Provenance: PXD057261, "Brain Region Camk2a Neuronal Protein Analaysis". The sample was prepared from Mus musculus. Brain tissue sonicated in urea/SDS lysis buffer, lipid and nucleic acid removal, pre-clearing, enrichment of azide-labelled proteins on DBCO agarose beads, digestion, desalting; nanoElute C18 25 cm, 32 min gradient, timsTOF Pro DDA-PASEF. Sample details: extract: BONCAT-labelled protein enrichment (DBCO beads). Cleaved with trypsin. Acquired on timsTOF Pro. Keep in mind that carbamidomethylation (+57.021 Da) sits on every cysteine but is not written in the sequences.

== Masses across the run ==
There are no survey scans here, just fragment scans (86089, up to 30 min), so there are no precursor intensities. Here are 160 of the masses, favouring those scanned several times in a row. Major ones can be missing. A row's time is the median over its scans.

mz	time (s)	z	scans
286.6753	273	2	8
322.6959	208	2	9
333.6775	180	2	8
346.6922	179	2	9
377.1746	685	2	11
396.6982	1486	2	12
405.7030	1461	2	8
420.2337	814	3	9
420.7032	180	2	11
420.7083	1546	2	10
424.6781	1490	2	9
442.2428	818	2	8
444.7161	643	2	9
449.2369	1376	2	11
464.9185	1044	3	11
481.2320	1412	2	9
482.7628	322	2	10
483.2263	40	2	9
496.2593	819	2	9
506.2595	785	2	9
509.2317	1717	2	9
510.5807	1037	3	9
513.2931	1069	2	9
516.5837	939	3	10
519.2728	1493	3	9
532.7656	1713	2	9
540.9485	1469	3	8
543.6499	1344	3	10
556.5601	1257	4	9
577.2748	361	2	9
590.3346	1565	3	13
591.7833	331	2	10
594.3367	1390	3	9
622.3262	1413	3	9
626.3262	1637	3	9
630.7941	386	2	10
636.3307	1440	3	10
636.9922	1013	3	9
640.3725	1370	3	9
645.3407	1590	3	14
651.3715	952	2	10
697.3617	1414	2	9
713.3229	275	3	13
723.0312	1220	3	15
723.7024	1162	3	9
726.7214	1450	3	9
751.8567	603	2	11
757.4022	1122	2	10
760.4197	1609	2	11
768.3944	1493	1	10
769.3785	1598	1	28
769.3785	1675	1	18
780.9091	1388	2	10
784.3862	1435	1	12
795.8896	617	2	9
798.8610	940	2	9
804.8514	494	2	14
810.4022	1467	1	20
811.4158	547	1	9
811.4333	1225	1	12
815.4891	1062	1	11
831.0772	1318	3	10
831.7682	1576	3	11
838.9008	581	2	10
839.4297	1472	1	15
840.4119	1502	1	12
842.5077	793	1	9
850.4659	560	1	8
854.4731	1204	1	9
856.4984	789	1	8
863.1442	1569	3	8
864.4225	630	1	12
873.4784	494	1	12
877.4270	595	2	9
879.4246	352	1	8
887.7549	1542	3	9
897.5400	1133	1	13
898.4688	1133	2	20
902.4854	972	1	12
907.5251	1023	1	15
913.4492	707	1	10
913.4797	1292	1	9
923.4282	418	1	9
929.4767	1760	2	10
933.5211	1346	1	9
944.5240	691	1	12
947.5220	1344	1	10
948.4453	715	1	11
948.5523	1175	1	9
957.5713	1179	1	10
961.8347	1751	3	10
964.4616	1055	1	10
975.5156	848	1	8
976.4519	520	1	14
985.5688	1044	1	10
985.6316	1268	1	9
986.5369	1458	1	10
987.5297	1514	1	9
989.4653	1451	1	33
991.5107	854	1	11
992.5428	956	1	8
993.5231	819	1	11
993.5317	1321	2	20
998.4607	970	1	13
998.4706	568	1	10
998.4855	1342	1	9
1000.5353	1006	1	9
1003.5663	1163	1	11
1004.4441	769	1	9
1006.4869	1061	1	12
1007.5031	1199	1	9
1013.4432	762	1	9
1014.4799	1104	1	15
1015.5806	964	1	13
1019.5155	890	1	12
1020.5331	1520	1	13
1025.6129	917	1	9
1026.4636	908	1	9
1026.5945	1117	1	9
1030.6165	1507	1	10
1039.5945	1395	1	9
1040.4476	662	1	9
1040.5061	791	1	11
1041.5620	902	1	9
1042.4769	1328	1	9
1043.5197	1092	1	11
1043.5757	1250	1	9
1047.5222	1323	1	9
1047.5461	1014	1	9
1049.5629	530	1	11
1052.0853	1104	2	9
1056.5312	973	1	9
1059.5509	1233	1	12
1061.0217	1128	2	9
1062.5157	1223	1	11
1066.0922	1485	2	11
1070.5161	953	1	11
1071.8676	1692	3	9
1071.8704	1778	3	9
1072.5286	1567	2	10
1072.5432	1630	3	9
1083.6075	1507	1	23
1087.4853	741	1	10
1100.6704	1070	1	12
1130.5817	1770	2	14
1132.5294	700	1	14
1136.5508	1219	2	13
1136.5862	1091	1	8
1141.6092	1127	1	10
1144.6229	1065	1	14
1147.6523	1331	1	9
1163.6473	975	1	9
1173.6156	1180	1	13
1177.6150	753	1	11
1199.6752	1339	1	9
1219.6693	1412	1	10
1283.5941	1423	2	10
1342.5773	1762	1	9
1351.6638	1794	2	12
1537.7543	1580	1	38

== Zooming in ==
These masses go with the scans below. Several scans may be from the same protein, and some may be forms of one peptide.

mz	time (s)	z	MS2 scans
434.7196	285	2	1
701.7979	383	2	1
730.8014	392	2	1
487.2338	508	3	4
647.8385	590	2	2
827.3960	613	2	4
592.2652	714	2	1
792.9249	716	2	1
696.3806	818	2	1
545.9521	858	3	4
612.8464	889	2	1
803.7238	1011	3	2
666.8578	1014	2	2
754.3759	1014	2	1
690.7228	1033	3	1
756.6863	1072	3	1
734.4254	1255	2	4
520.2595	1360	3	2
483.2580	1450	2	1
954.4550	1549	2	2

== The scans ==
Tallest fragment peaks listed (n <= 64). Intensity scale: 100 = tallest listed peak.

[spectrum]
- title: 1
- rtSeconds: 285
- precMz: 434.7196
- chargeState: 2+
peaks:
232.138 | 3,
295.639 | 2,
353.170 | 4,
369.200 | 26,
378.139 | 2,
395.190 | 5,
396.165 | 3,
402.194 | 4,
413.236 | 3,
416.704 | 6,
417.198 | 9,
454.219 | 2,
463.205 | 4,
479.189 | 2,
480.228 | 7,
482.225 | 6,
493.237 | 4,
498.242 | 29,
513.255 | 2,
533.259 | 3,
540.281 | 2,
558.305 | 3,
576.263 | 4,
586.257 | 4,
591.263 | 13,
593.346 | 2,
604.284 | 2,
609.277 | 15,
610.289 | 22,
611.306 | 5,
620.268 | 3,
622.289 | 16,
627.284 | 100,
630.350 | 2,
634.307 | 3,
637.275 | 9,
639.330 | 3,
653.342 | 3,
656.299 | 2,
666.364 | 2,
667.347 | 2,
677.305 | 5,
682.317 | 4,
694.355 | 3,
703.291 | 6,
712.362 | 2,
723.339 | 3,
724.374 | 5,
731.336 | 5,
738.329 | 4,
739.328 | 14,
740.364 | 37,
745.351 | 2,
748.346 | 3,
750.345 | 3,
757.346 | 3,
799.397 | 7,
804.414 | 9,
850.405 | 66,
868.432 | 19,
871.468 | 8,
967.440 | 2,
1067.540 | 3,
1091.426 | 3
Assignments: 232.138 -> y2, 369.200 -> y3, 498.242 -> y4, 627.284 -> y5, 740.364 -> y6, 480.228 -> y4-H2O, 609.277 -> y5-H2O, 723.339 -> y6-NH3, 482.225 -> b4-H2O, 620.268 -> b5-NH3, 868.432 -> p
First choice: QIEEHGR (0.99)

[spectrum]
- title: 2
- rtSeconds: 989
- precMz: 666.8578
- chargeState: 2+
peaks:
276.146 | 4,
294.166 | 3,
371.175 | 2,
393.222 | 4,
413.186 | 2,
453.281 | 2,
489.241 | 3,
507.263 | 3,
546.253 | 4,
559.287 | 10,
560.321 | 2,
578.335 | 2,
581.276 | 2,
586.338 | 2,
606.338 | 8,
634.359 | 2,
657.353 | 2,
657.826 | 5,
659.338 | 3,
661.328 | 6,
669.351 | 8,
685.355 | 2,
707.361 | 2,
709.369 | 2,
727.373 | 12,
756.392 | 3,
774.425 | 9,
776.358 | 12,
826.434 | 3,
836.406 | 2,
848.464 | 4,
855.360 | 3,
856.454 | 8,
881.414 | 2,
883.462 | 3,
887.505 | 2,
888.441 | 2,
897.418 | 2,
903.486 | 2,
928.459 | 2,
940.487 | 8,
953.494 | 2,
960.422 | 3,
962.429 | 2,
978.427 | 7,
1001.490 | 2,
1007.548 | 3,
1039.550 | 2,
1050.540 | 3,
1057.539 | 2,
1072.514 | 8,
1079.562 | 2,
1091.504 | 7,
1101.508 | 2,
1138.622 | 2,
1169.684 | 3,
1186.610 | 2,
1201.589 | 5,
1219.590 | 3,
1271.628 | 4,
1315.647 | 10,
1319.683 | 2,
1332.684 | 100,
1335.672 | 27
Assignments: 559.287 -> y4, 727.373 -> y6, 826.434 -> y7, 883.462 -> y8, 940.487 -> y9, 1039.550 -> y10, 1138.622 -> y11, 393.222 -> b4, 507.263 -> b6, 606.338 -> b7, 774.425 -> b9, 1057.539 -> b11, 1186.610 -> b12, 709.369 -> y6-H2O, 276.146 -> b3-H2O, 578.335 -> a7
First choice: HGVVGGVPAPWEK (0.99)

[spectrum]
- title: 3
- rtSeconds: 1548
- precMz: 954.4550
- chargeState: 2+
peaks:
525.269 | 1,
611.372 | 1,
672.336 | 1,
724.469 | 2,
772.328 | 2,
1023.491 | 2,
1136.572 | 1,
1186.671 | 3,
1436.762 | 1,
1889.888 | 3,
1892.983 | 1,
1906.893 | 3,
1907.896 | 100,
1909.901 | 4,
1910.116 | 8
Assignments: 525.269 -> y4, 672.336 -> y5, 1023.491 -> y8, 1136.572 -> y9, 772.328 -> b7, 1907.896 -> p
First choice: CLQ[-17.0265]STQAIHDVFSQYK (0.20); CLQSTQ[-17.0265]AIHDVFSQYK (0.20)

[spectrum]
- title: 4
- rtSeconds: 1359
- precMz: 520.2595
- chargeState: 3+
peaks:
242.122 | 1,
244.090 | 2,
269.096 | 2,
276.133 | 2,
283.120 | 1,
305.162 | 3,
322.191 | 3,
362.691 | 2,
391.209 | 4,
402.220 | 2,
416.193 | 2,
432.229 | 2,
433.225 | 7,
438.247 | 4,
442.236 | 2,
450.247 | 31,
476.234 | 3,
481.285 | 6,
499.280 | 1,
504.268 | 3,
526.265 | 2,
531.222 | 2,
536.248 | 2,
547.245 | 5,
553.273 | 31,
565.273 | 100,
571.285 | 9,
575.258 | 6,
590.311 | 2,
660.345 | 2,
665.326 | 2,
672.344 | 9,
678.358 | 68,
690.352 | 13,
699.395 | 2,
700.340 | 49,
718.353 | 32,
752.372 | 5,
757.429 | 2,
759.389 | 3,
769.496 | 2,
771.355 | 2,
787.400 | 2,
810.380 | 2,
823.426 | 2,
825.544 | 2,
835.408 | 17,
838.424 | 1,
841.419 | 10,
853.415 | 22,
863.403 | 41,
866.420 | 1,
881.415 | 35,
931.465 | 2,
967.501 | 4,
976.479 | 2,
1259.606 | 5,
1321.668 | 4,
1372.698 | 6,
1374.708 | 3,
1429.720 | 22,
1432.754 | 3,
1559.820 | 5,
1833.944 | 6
Assignments: 322.191 -> y2, 450.247 -> y3, 565.273 -> y4, 678.358 -> y5, 841.419 -> y6, 1259.606 -> y9, 1372.698 -> y10, 1429.720 -> y11, 571.285 -> b5, 718.353 -> b6, 881.415 -> b7, 305.162 -> y2-NH3, 433.225 -> y3-NH3, 660.345 -> y5-H2O, 438.247 -> b4-H2O, 553.273 -> b5-H2O, 700.340 -> b6-H2O, 863.403 -> b7-H2O, 976.479 -> b8-H2O, 690.352 -> a6, 853.415 -> a7, 276.133 -> internal QF
First choice: EGLRDFYLDQFR (0.99)

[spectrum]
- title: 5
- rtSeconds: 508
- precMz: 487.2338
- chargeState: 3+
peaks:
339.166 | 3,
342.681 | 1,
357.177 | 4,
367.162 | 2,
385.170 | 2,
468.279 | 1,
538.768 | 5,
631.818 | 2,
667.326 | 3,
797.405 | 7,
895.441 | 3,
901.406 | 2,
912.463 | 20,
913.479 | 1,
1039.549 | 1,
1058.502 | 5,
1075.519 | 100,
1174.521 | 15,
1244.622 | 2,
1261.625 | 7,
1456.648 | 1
Assignments: 468.279 -> y3, 342.681 -> y5^2, 912.463 -> y7, 1075.519 -> y8, 1261.625 -> y10, 385.170 -> b4, 667.326 -> y5-NH3, 895.441 -> y7-NH3, 1058.502 -> y8-NH3, 367.162 -> b4-H2O, 357.177 -> a4
First choice: [-18.0106]-ESSVYDISEHRR (0.35)

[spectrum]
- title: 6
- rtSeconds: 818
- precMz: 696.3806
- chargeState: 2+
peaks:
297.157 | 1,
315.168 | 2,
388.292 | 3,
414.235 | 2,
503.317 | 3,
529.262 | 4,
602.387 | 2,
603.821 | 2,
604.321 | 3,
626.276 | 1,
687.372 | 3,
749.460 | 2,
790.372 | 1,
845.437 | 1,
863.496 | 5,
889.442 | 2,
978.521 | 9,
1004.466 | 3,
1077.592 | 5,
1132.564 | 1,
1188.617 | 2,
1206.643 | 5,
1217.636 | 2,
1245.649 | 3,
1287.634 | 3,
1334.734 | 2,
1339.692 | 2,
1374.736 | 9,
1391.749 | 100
Assignments: 388.292 -> y3, 503.317 -> y4, 602.387 -> y5, 749.460 -> y6, 863.496 -> y7, 978.521 -> y8, 1077.592 -> y9, 1206.643 -> y10, 603.821 -> y10^2, 1334.734 -> y11, 315.168 -> b3, 414.235 -> b4, 529.262 -> b5, 790.372 -> b7, 889.442 -> b8, 1004.466 -> b9, 1132.564 -> b10, 1245.649 -> b11, 1188.617 -> y10-H2O, 297.157 -> b3-H2O, 626.276 -> b6-NH3, 687.372 -> p-H2O^2, 1391.749 -> p
First choice: GKEVDNFVDKLK (0.99)

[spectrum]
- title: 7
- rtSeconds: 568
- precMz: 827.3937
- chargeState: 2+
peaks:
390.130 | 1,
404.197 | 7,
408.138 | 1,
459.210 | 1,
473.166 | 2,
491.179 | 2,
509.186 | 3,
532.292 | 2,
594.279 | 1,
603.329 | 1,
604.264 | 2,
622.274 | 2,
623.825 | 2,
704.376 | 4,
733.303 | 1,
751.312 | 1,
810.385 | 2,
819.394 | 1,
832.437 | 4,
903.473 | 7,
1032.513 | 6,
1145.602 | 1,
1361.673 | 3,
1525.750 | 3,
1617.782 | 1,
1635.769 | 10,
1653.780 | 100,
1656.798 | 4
Assignments: 404.197 -> y3, 532.292 -> y4, 603.329 -> y5, 704.376 -> y6, 832.437 -> y7, 903.473 -> y8, 1032.513 -> y9, 1145.602 -> y10, 623.825 -> y11^2, 1361.673 -> y12, 408.138 -> b3, 509.186 -> b4, 622.274 -> b5, 751.312 -> b6, 390.130 -> b3-H2O, 491.179 -> b4-H2O, 604.264 -> b5-H2O, 733.303 -> b6-H2O, 594.279 -> a5, 1653.780 -> p, 459.210 -> internal DTLE
First choice: EYDTLEAQTAKPCK (0.99)

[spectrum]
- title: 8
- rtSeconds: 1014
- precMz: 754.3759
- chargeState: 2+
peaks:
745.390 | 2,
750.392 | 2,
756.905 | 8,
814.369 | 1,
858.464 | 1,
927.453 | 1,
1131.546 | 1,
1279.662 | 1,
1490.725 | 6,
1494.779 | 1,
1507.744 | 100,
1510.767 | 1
Assignments: 750.392 -> y6, 1507.744 -> p
First choice: FQRPNDFSPPFR (0.60)

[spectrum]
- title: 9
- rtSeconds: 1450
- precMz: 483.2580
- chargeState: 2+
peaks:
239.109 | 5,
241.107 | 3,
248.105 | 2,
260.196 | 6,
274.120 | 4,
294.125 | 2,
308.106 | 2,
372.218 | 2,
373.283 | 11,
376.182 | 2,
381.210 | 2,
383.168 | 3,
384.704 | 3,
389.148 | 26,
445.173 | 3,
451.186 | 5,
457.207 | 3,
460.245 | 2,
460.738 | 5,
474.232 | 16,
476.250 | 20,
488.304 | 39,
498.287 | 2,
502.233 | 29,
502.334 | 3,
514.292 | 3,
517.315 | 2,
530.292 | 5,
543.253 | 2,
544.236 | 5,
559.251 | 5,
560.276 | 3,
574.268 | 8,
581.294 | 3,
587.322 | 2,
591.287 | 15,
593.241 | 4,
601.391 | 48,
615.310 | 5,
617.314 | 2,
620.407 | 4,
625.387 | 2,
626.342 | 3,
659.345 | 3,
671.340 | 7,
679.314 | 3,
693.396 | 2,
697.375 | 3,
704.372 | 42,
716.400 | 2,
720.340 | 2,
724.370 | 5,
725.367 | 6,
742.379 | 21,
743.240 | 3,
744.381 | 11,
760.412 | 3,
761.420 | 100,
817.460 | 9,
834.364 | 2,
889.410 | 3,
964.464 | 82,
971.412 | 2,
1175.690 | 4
Assignments: 260.196 -> y2, 373.283 -> y3, 488.304 -> y4, 601.391 -> y5, 761.420 -> y6, 381.210 -> y6^2, 593.241 -> b5, 389.148 -> internal CID, 502.233 -> internal CIDI
First choice: GFCIDILK (0.99)

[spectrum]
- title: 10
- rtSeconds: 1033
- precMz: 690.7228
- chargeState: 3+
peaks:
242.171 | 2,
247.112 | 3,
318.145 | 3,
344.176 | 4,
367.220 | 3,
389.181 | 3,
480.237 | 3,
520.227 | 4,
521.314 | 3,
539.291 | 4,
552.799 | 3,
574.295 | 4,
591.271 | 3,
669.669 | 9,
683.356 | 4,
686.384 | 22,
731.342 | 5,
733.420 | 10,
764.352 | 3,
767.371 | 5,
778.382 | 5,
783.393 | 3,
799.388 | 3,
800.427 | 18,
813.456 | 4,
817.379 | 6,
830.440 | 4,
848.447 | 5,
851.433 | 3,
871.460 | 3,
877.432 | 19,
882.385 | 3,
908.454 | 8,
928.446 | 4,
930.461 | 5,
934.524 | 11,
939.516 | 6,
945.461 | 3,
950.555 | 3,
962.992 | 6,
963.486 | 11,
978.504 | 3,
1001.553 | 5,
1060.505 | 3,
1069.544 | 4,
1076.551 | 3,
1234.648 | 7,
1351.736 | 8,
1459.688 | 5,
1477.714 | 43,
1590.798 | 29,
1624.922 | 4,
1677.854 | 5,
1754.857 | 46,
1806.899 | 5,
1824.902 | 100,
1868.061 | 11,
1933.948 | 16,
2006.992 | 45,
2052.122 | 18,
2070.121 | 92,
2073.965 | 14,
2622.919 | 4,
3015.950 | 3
Assignments: 686.384 -> y6, 800.427 -> y7, 521.314 -> y9^2, 813.456 -> y14^2, 1868.061 -> y16, 934.524 -> y16^2, 817.379 -> b7, 930.461 -> b8, 783.393 -> y7-NH3, 799.388 -> b7-H2O, 939.516 -> b17-H2O^2
First choice: TTIEEDKIVLKNPDLSVR (0.90)

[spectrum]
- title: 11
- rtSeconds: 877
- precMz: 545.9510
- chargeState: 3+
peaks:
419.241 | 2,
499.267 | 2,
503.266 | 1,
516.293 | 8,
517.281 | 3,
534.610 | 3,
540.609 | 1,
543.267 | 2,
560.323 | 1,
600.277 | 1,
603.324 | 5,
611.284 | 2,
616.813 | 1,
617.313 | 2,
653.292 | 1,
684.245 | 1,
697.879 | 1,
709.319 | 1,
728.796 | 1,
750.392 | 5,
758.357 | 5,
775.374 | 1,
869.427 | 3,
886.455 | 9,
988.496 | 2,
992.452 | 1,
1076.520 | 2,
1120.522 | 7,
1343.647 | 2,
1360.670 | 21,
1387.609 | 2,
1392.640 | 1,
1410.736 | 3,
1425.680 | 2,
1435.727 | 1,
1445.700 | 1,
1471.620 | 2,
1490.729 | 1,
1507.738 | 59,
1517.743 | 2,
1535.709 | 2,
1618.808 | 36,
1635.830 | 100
Assignments: 419.241 -> y3, 516.293 -> y4, 603.324 -> y5, 750.392 -> y6, 1076.520 -> y9, 616.813 -> y10^2, 1360.670 -> y11, 1507.738 -> y12, 560.323 -> b4, 886.455 -> b7, 499.267 -> y4-NH3, 1343.647 -> y11-NH3, 1490.729 -> y12-NH3, 869.427 -> b7-NH3, 1635.830 -> p
First choice: KFQRPNDFSPPFR (0.99)

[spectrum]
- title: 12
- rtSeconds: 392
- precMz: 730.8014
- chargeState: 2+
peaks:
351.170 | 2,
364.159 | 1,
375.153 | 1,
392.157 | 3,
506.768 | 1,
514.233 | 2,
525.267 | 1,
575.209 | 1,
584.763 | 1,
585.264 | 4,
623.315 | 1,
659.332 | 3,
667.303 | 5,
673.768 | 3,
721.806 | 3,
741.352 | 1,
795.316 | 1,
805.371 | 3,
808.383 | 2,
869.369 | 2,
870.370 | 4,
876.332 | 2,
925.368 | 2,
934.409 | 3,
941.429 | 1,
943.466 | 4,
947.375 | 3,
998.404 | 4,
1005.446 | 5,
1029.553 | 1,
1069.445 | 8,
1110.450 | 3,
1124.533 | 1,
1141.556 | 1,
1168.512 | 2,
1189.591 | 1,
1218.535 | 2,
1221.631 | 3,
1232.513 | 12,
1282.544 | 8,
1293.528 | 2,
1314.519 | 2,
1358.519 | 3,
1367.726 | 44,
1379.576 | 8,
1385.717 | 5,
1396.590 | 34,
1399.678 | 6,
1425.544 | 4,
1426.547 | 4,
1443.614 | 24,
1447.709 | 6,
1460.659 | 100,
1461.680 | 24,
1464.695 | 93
Assignments: 351.170 -> y3, 514.233 -> y4, 585.264 -> y5, 869.369 -> y7, 998.404 -> y8, 1069.445 -> y9, 1232.513 -> y10, 673.768 -> y11^2, 392.157 -> b3, 876.332 -> b7, 947.375 -> b8, 1110.450 -> b9, 805.371 -> y7-CH4SO, 934.409 -> y8-CH4SO, 1005.446 -> y9-CH4SO, 1168.512 -> y10-CH4SO, 575.209 -> b5-NH3, 364.159 -> a3, 721.806 -> p-H2O^2
First choice: NNYAEM[+15.9949]HAYM[+15.9949]GK (0.90)

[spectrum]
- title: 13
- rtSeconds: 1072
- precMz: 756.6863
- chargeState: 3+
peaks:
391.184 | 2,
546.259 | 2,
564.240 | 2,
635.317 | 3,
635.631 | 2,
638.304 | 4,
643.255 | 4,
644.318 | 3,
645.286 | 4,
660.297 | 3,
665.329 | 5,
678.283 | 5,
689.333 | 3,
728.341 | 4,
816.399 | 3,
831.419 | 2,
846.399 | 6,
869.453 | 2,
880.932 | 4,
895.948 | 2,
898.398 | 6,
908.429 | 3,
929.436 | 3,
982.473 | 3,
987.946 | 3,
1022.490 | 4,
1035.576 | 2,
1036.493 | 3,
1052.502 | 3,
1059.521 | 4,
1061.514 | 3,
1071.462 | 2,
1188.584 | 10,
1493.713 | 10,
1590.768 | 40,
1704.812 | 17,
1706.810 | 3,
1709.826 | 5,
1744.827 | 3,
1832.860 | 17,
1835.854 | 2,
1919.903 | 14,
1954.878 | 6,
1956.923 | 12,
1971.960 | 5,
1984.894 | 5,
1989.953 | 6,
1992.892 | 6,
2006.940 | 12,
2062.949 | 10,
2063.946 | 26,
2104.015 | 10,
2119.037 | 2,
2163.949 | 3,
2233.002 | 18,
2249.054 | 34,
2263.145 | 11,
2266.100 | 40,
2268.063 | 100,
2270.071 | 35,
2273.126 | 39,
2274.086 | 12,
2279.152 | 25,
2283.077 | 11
Assignments: 391.184 -> y3, 546.259 -> y9^2, 1188.584 -> y10, 638.304 -> y11^2, 1493.713 -> y13, 1590.768 -> y14, 1704.812 -> y15, 1832.860 -> y16, 1919.903 -> y17, 2006.940 -> y18, 2063.946 -> y19, 564.240 -> b6, 678.283 -> b7, 1992.892 -> b19, 908.429 -> y16-NH3^2, 987.946 -> b19-H2O^2
First choice: GFGSSQNPFASPLSDEQKDEK (0.99)

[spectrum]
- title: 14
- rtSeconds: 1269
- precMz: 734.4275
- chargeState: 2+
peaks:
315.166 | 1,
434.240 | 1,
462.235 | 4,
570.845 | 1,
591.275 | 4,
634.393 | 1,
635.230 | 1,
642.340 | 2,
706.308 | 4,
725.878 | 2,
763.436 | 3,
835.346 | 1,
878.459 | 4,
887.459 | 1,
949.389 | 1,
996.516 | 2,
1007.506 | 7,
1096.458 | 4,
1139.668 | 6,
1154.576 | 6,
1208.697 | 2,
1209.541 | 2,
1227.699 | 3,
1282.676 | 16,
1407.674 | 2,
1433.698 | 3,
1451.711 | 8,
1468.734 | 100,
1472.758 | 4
Assignments: 1139.668 -> y11, 1208.697 -> y12-H2O
First choice: LQSPQAVLQLGVSK (0.60)

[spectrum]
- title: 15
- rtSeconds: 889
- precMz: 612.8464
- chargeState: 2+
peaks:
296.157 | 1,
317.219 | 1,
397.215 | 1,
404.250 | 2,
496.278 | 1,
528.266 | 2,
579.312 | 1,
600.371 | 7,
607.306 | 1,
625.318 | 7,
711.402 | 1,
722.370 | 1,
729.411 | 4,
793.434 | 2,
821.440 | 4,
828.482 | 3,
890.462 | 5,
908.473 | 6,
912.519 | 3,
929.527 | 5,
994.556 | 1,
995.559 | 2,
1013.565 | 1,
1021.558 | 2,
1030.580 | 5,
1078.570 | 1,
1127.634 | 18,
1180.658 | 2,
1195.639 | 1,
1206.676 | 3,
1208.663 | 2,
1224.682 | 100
Assignments: 317.219 -> y3, 404.250 -> y4, 600.371 -> y6, 729.411 -> y7, 828.482 -> y8, 929.527 -> y9, 1030.580 -> y10, 1127.634 -> y11, 296.157 -> b3, 397.215 -> b4, 496.278 -> b5, 625.318 -> b6, 722.370 -> b7, 821.440 -> b8, 908.473 -> b9, 1021.558 -> b10, 1078.570 -> b11, 711.402 -> y7-H2O, 912.519 -> y9-NH3, 1013.565 -> y10-NH3, 607.306 -> b6-H2O, 890.462 -> b9-H2O, 1224.682 -> p, 528.266 -> internal PTTVE
First choice: PPTTVEPVSLGK (0.99)

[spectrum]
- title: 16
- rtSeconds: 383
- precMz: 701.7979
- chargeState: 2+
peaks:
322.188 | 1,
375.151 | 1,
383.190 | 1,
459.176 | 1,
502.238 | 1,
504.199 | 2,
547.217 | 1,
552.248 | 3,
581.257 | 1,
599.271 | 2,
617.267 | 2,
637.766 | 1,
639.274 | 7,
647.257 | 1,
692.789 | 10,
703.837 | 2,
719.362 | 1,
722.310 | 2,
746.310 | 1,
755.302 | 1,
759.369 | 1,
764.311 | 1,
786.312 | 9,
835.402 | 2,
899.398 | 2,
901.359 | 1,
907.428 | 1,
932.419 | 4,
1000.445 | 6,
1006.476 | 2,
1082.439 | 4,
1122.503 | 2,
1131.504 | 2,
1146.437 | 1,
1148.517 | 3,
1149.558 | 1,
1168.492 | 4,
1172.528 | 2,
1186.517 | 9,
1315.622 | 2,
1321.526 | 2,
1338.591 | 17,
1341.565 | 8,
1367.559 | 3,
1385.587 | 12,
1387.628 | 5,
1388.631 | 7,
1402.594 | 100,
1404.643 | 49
Assignments: 552.248 -> y5, 639.274 -> y6, 786.312 -> y7, 899.398 -> y8, 1000.445 -> y9, 1186.517 -> y11, 504.199 -> b5, 617.267 -> b6, 764.311 -> b7, 722.310 -> y7-CH4SO, 835.402 -> y8-CH4SO, 1168.492 -> y11-H2O, 599.271 -> b6-H2O, 746.310 -> b7-H2O, 692.789 -> p-H2O^2
First choice: SEGETIM[+15.9949]SSNM[+15.9949]GK (0.99)

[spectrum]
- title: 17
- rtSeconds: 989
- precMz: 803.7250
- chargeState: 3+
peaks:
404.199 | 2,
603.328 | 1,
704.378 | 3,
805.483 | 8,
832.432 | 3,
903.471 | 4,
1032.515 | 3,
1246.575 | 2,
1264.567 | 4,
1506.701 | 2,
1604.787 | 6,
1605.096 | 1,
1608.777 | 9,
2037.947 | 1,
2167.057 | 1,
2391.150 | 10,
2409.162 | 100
Relative to scan 7, the neutral mass is about 755.38 Da heavier. Recurring here: that scan's y3, y5, y6, y7, y8 and y9. Moved by the same mass: that scan's b4 to 1264.567 (b10 here), b6 to 1506.701 (b12 here).
Assignments: 404.199 -> y3, 603.328 -> y5, 704.378 -> y6, 832.432 -> y7, 903.471 -> y8, 1032.515 -> y9, 2167.057 -> y18, 1264.567 -> b10, 1506.701 -> b12, 1246.575 -> b10-H2O, 2409.162 -> p
First choice: ELEDLREYDTLEAQTAKPCK (0.90)

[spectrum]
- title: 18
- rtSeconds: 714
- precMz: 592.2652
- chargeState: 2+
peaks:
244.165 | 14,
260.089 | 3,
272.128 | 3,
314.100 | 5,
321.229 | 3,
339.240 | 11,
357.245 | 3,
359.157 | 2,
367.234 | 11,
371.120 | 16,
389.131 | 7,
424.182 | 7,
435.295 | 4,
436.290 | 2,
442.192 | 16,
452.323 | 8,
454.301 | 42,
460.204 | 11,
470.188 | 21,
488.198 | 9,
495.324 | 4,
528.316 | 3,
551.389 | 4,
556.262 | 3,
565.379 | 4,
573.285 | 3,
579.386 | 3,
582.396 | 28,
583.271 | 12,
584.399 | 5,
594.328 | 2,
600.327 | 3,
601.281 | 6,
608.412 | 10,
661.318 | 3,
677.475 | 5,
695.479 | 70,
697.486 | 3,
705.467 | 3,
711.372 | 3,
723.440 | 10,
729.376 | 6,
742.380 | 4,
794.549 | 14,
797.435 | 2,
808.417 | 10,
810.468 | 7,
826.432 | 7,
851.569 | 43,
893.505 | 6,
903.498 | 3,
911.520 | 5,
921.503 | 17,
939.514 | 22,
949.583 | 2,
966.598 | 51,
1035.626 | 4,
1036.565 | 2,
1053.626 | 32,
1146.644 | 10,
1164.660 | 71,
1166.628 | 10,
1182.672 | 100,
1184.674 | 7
Assignments: no assignments
First choice: no reliable match
A peptide near this m/z would explain some peaks: ESDGVLKPLPK, 2+, precursor 591.84. Ions: 244.165 -> y2, 389.131 -> b4, 454.301 -> y4, 488.198 -> b5, 582.396 -> y5, 601.281 -> b6, 695.479 -> y6, 729.376 -> b7, 794.549 -> y7, 826.432 -> b8, 851.569 -> y8, 939.514 -> b9, 966.598 -> y9, 1036.565 -> b10, 1053.626 -> y10

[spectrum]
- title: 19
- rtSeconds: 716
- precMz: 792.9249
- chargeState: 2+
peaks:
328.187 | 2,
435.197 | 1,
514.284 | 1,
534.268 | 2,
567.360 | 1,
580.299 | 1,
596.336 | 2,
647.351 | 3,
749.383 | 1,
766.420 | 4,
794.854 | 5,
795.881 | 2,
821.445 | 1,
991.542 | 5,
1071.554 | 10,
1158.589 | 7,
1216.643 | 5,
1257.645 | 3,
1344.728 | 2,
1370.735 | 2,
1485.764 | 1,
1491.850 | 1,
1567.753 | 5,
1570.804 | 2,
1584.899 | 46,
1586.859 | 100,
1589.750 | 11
Assignments: 1071.554 -> y11, 1158.589 -> y12, 1257.645 -> y13, 1370.735 -> y14, 1485.764 -> y15, 328.187 -> b3, 514.284 -> b5
First choice: VDIVSPGGDNAGSLRK (0.90)

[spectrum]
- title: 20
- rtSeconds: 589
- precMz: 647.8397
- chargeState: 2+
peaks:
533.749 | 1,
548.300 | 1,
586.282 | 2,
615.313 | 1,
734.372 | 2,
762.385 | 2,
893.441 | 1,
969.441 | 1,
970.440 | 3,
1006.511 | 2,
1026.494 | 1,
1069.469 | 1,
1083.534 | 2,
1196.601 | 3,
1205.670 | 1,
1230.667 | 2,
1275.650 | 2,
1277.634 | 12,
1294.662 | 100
Assignments: 734.372 -> y6, 762.385 -> b6, 893.441 -> b7, 1006.511 -> b8, 1294.662 -> p
First choice: RIYQSNMLNR (0.90)

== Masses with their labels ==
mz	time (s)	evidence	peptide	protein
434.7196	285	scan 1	QIEEHGR	Gprin1
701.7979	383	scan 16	SEGETIM[+15.9949]SSNM[+15.9949]GK	Arcn1
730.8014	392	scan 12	NNYAEM[+15.9949]HAYM[+15.9949]GK	Grin2b
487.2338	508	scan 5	[-18.0106]-ESSVYDISEHRR (only a guess)	Grin2b, if the peptide is right
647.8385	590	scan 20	RIYQSNMLNR	Grin2b
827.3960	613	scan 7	EYDTLEAQTAKPCK	Cers1
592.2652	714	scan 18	unknown	-
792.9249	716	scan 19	VDIVSPGGDNAGSLRK	Gprin1
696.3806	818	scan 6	GKEVDNFVDKLK	Arcn1
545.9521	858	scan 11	KFQRPNDFSPPFR	Grin2b
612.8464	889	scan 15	PPTTVEPVSLGK	Gprin1
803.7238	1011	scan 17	ELEDLREYDTLEAQTAKPCK	Cers1
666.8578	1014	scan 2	HGVVGGVPAPWEK	Grin2b
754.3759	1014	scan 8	FQRPNDFSPPFR (uncertain)	Grin2b, if the peptide is right
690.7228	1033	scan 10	TTIEEDKIVLKNPDLSVR	Setd3
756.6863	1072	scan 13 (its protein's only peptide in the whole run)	GFGSSQNPFASPLSDEQKDEK	Nup42 (rests on one peptide)
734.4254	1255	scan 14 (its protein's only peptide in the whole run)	LQSPQAVLQLGVSK (uncertain)	Commd10, if the peptide is right (rests on one peptide)
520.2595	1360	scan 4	EGLRDFYLDQFR	Grin2b
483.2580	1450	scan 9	GFCIDILK	Grin2b (or a close relative)
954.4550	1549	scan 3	CLQ[-17.0265]STQAIHDVFSQYK (only a guess)	Setd3, if the peptide is right

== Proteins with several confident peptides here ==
- Scans 1, 15 and 19: 3 peptides of G protein-regulated inducer of neurite outgrowth 1 (Gprin1, Q3UNH4). These scans cover residues 178-193, 604-615 and 867-873 of its 932 residues.
- Scans 2, 4, 9, 11, 12 and 20: 6 peptides of Glutamate receptor ionotropic, NMDA 2B (Grin2b, Q01097). These scans cover residues 328-337, 459-466, 670-682, 697-708, 1127-1138 and 1187-1199 of its 1482 residues. 1 of the peptides could also come from a close relative. Scans 5 and 8 may belong here too.
- Scans 6 and 16: 2 peptides of Coatomer subunit delta (Arcn1, Q5XJY5). These scans cover residues 232-256 of its 511 residues.
- Scans 7 and 17: 2 peptides of Ceramide synthase 1 (Cers1, P27545). These scans cover residues 316-335 of its 350 residues.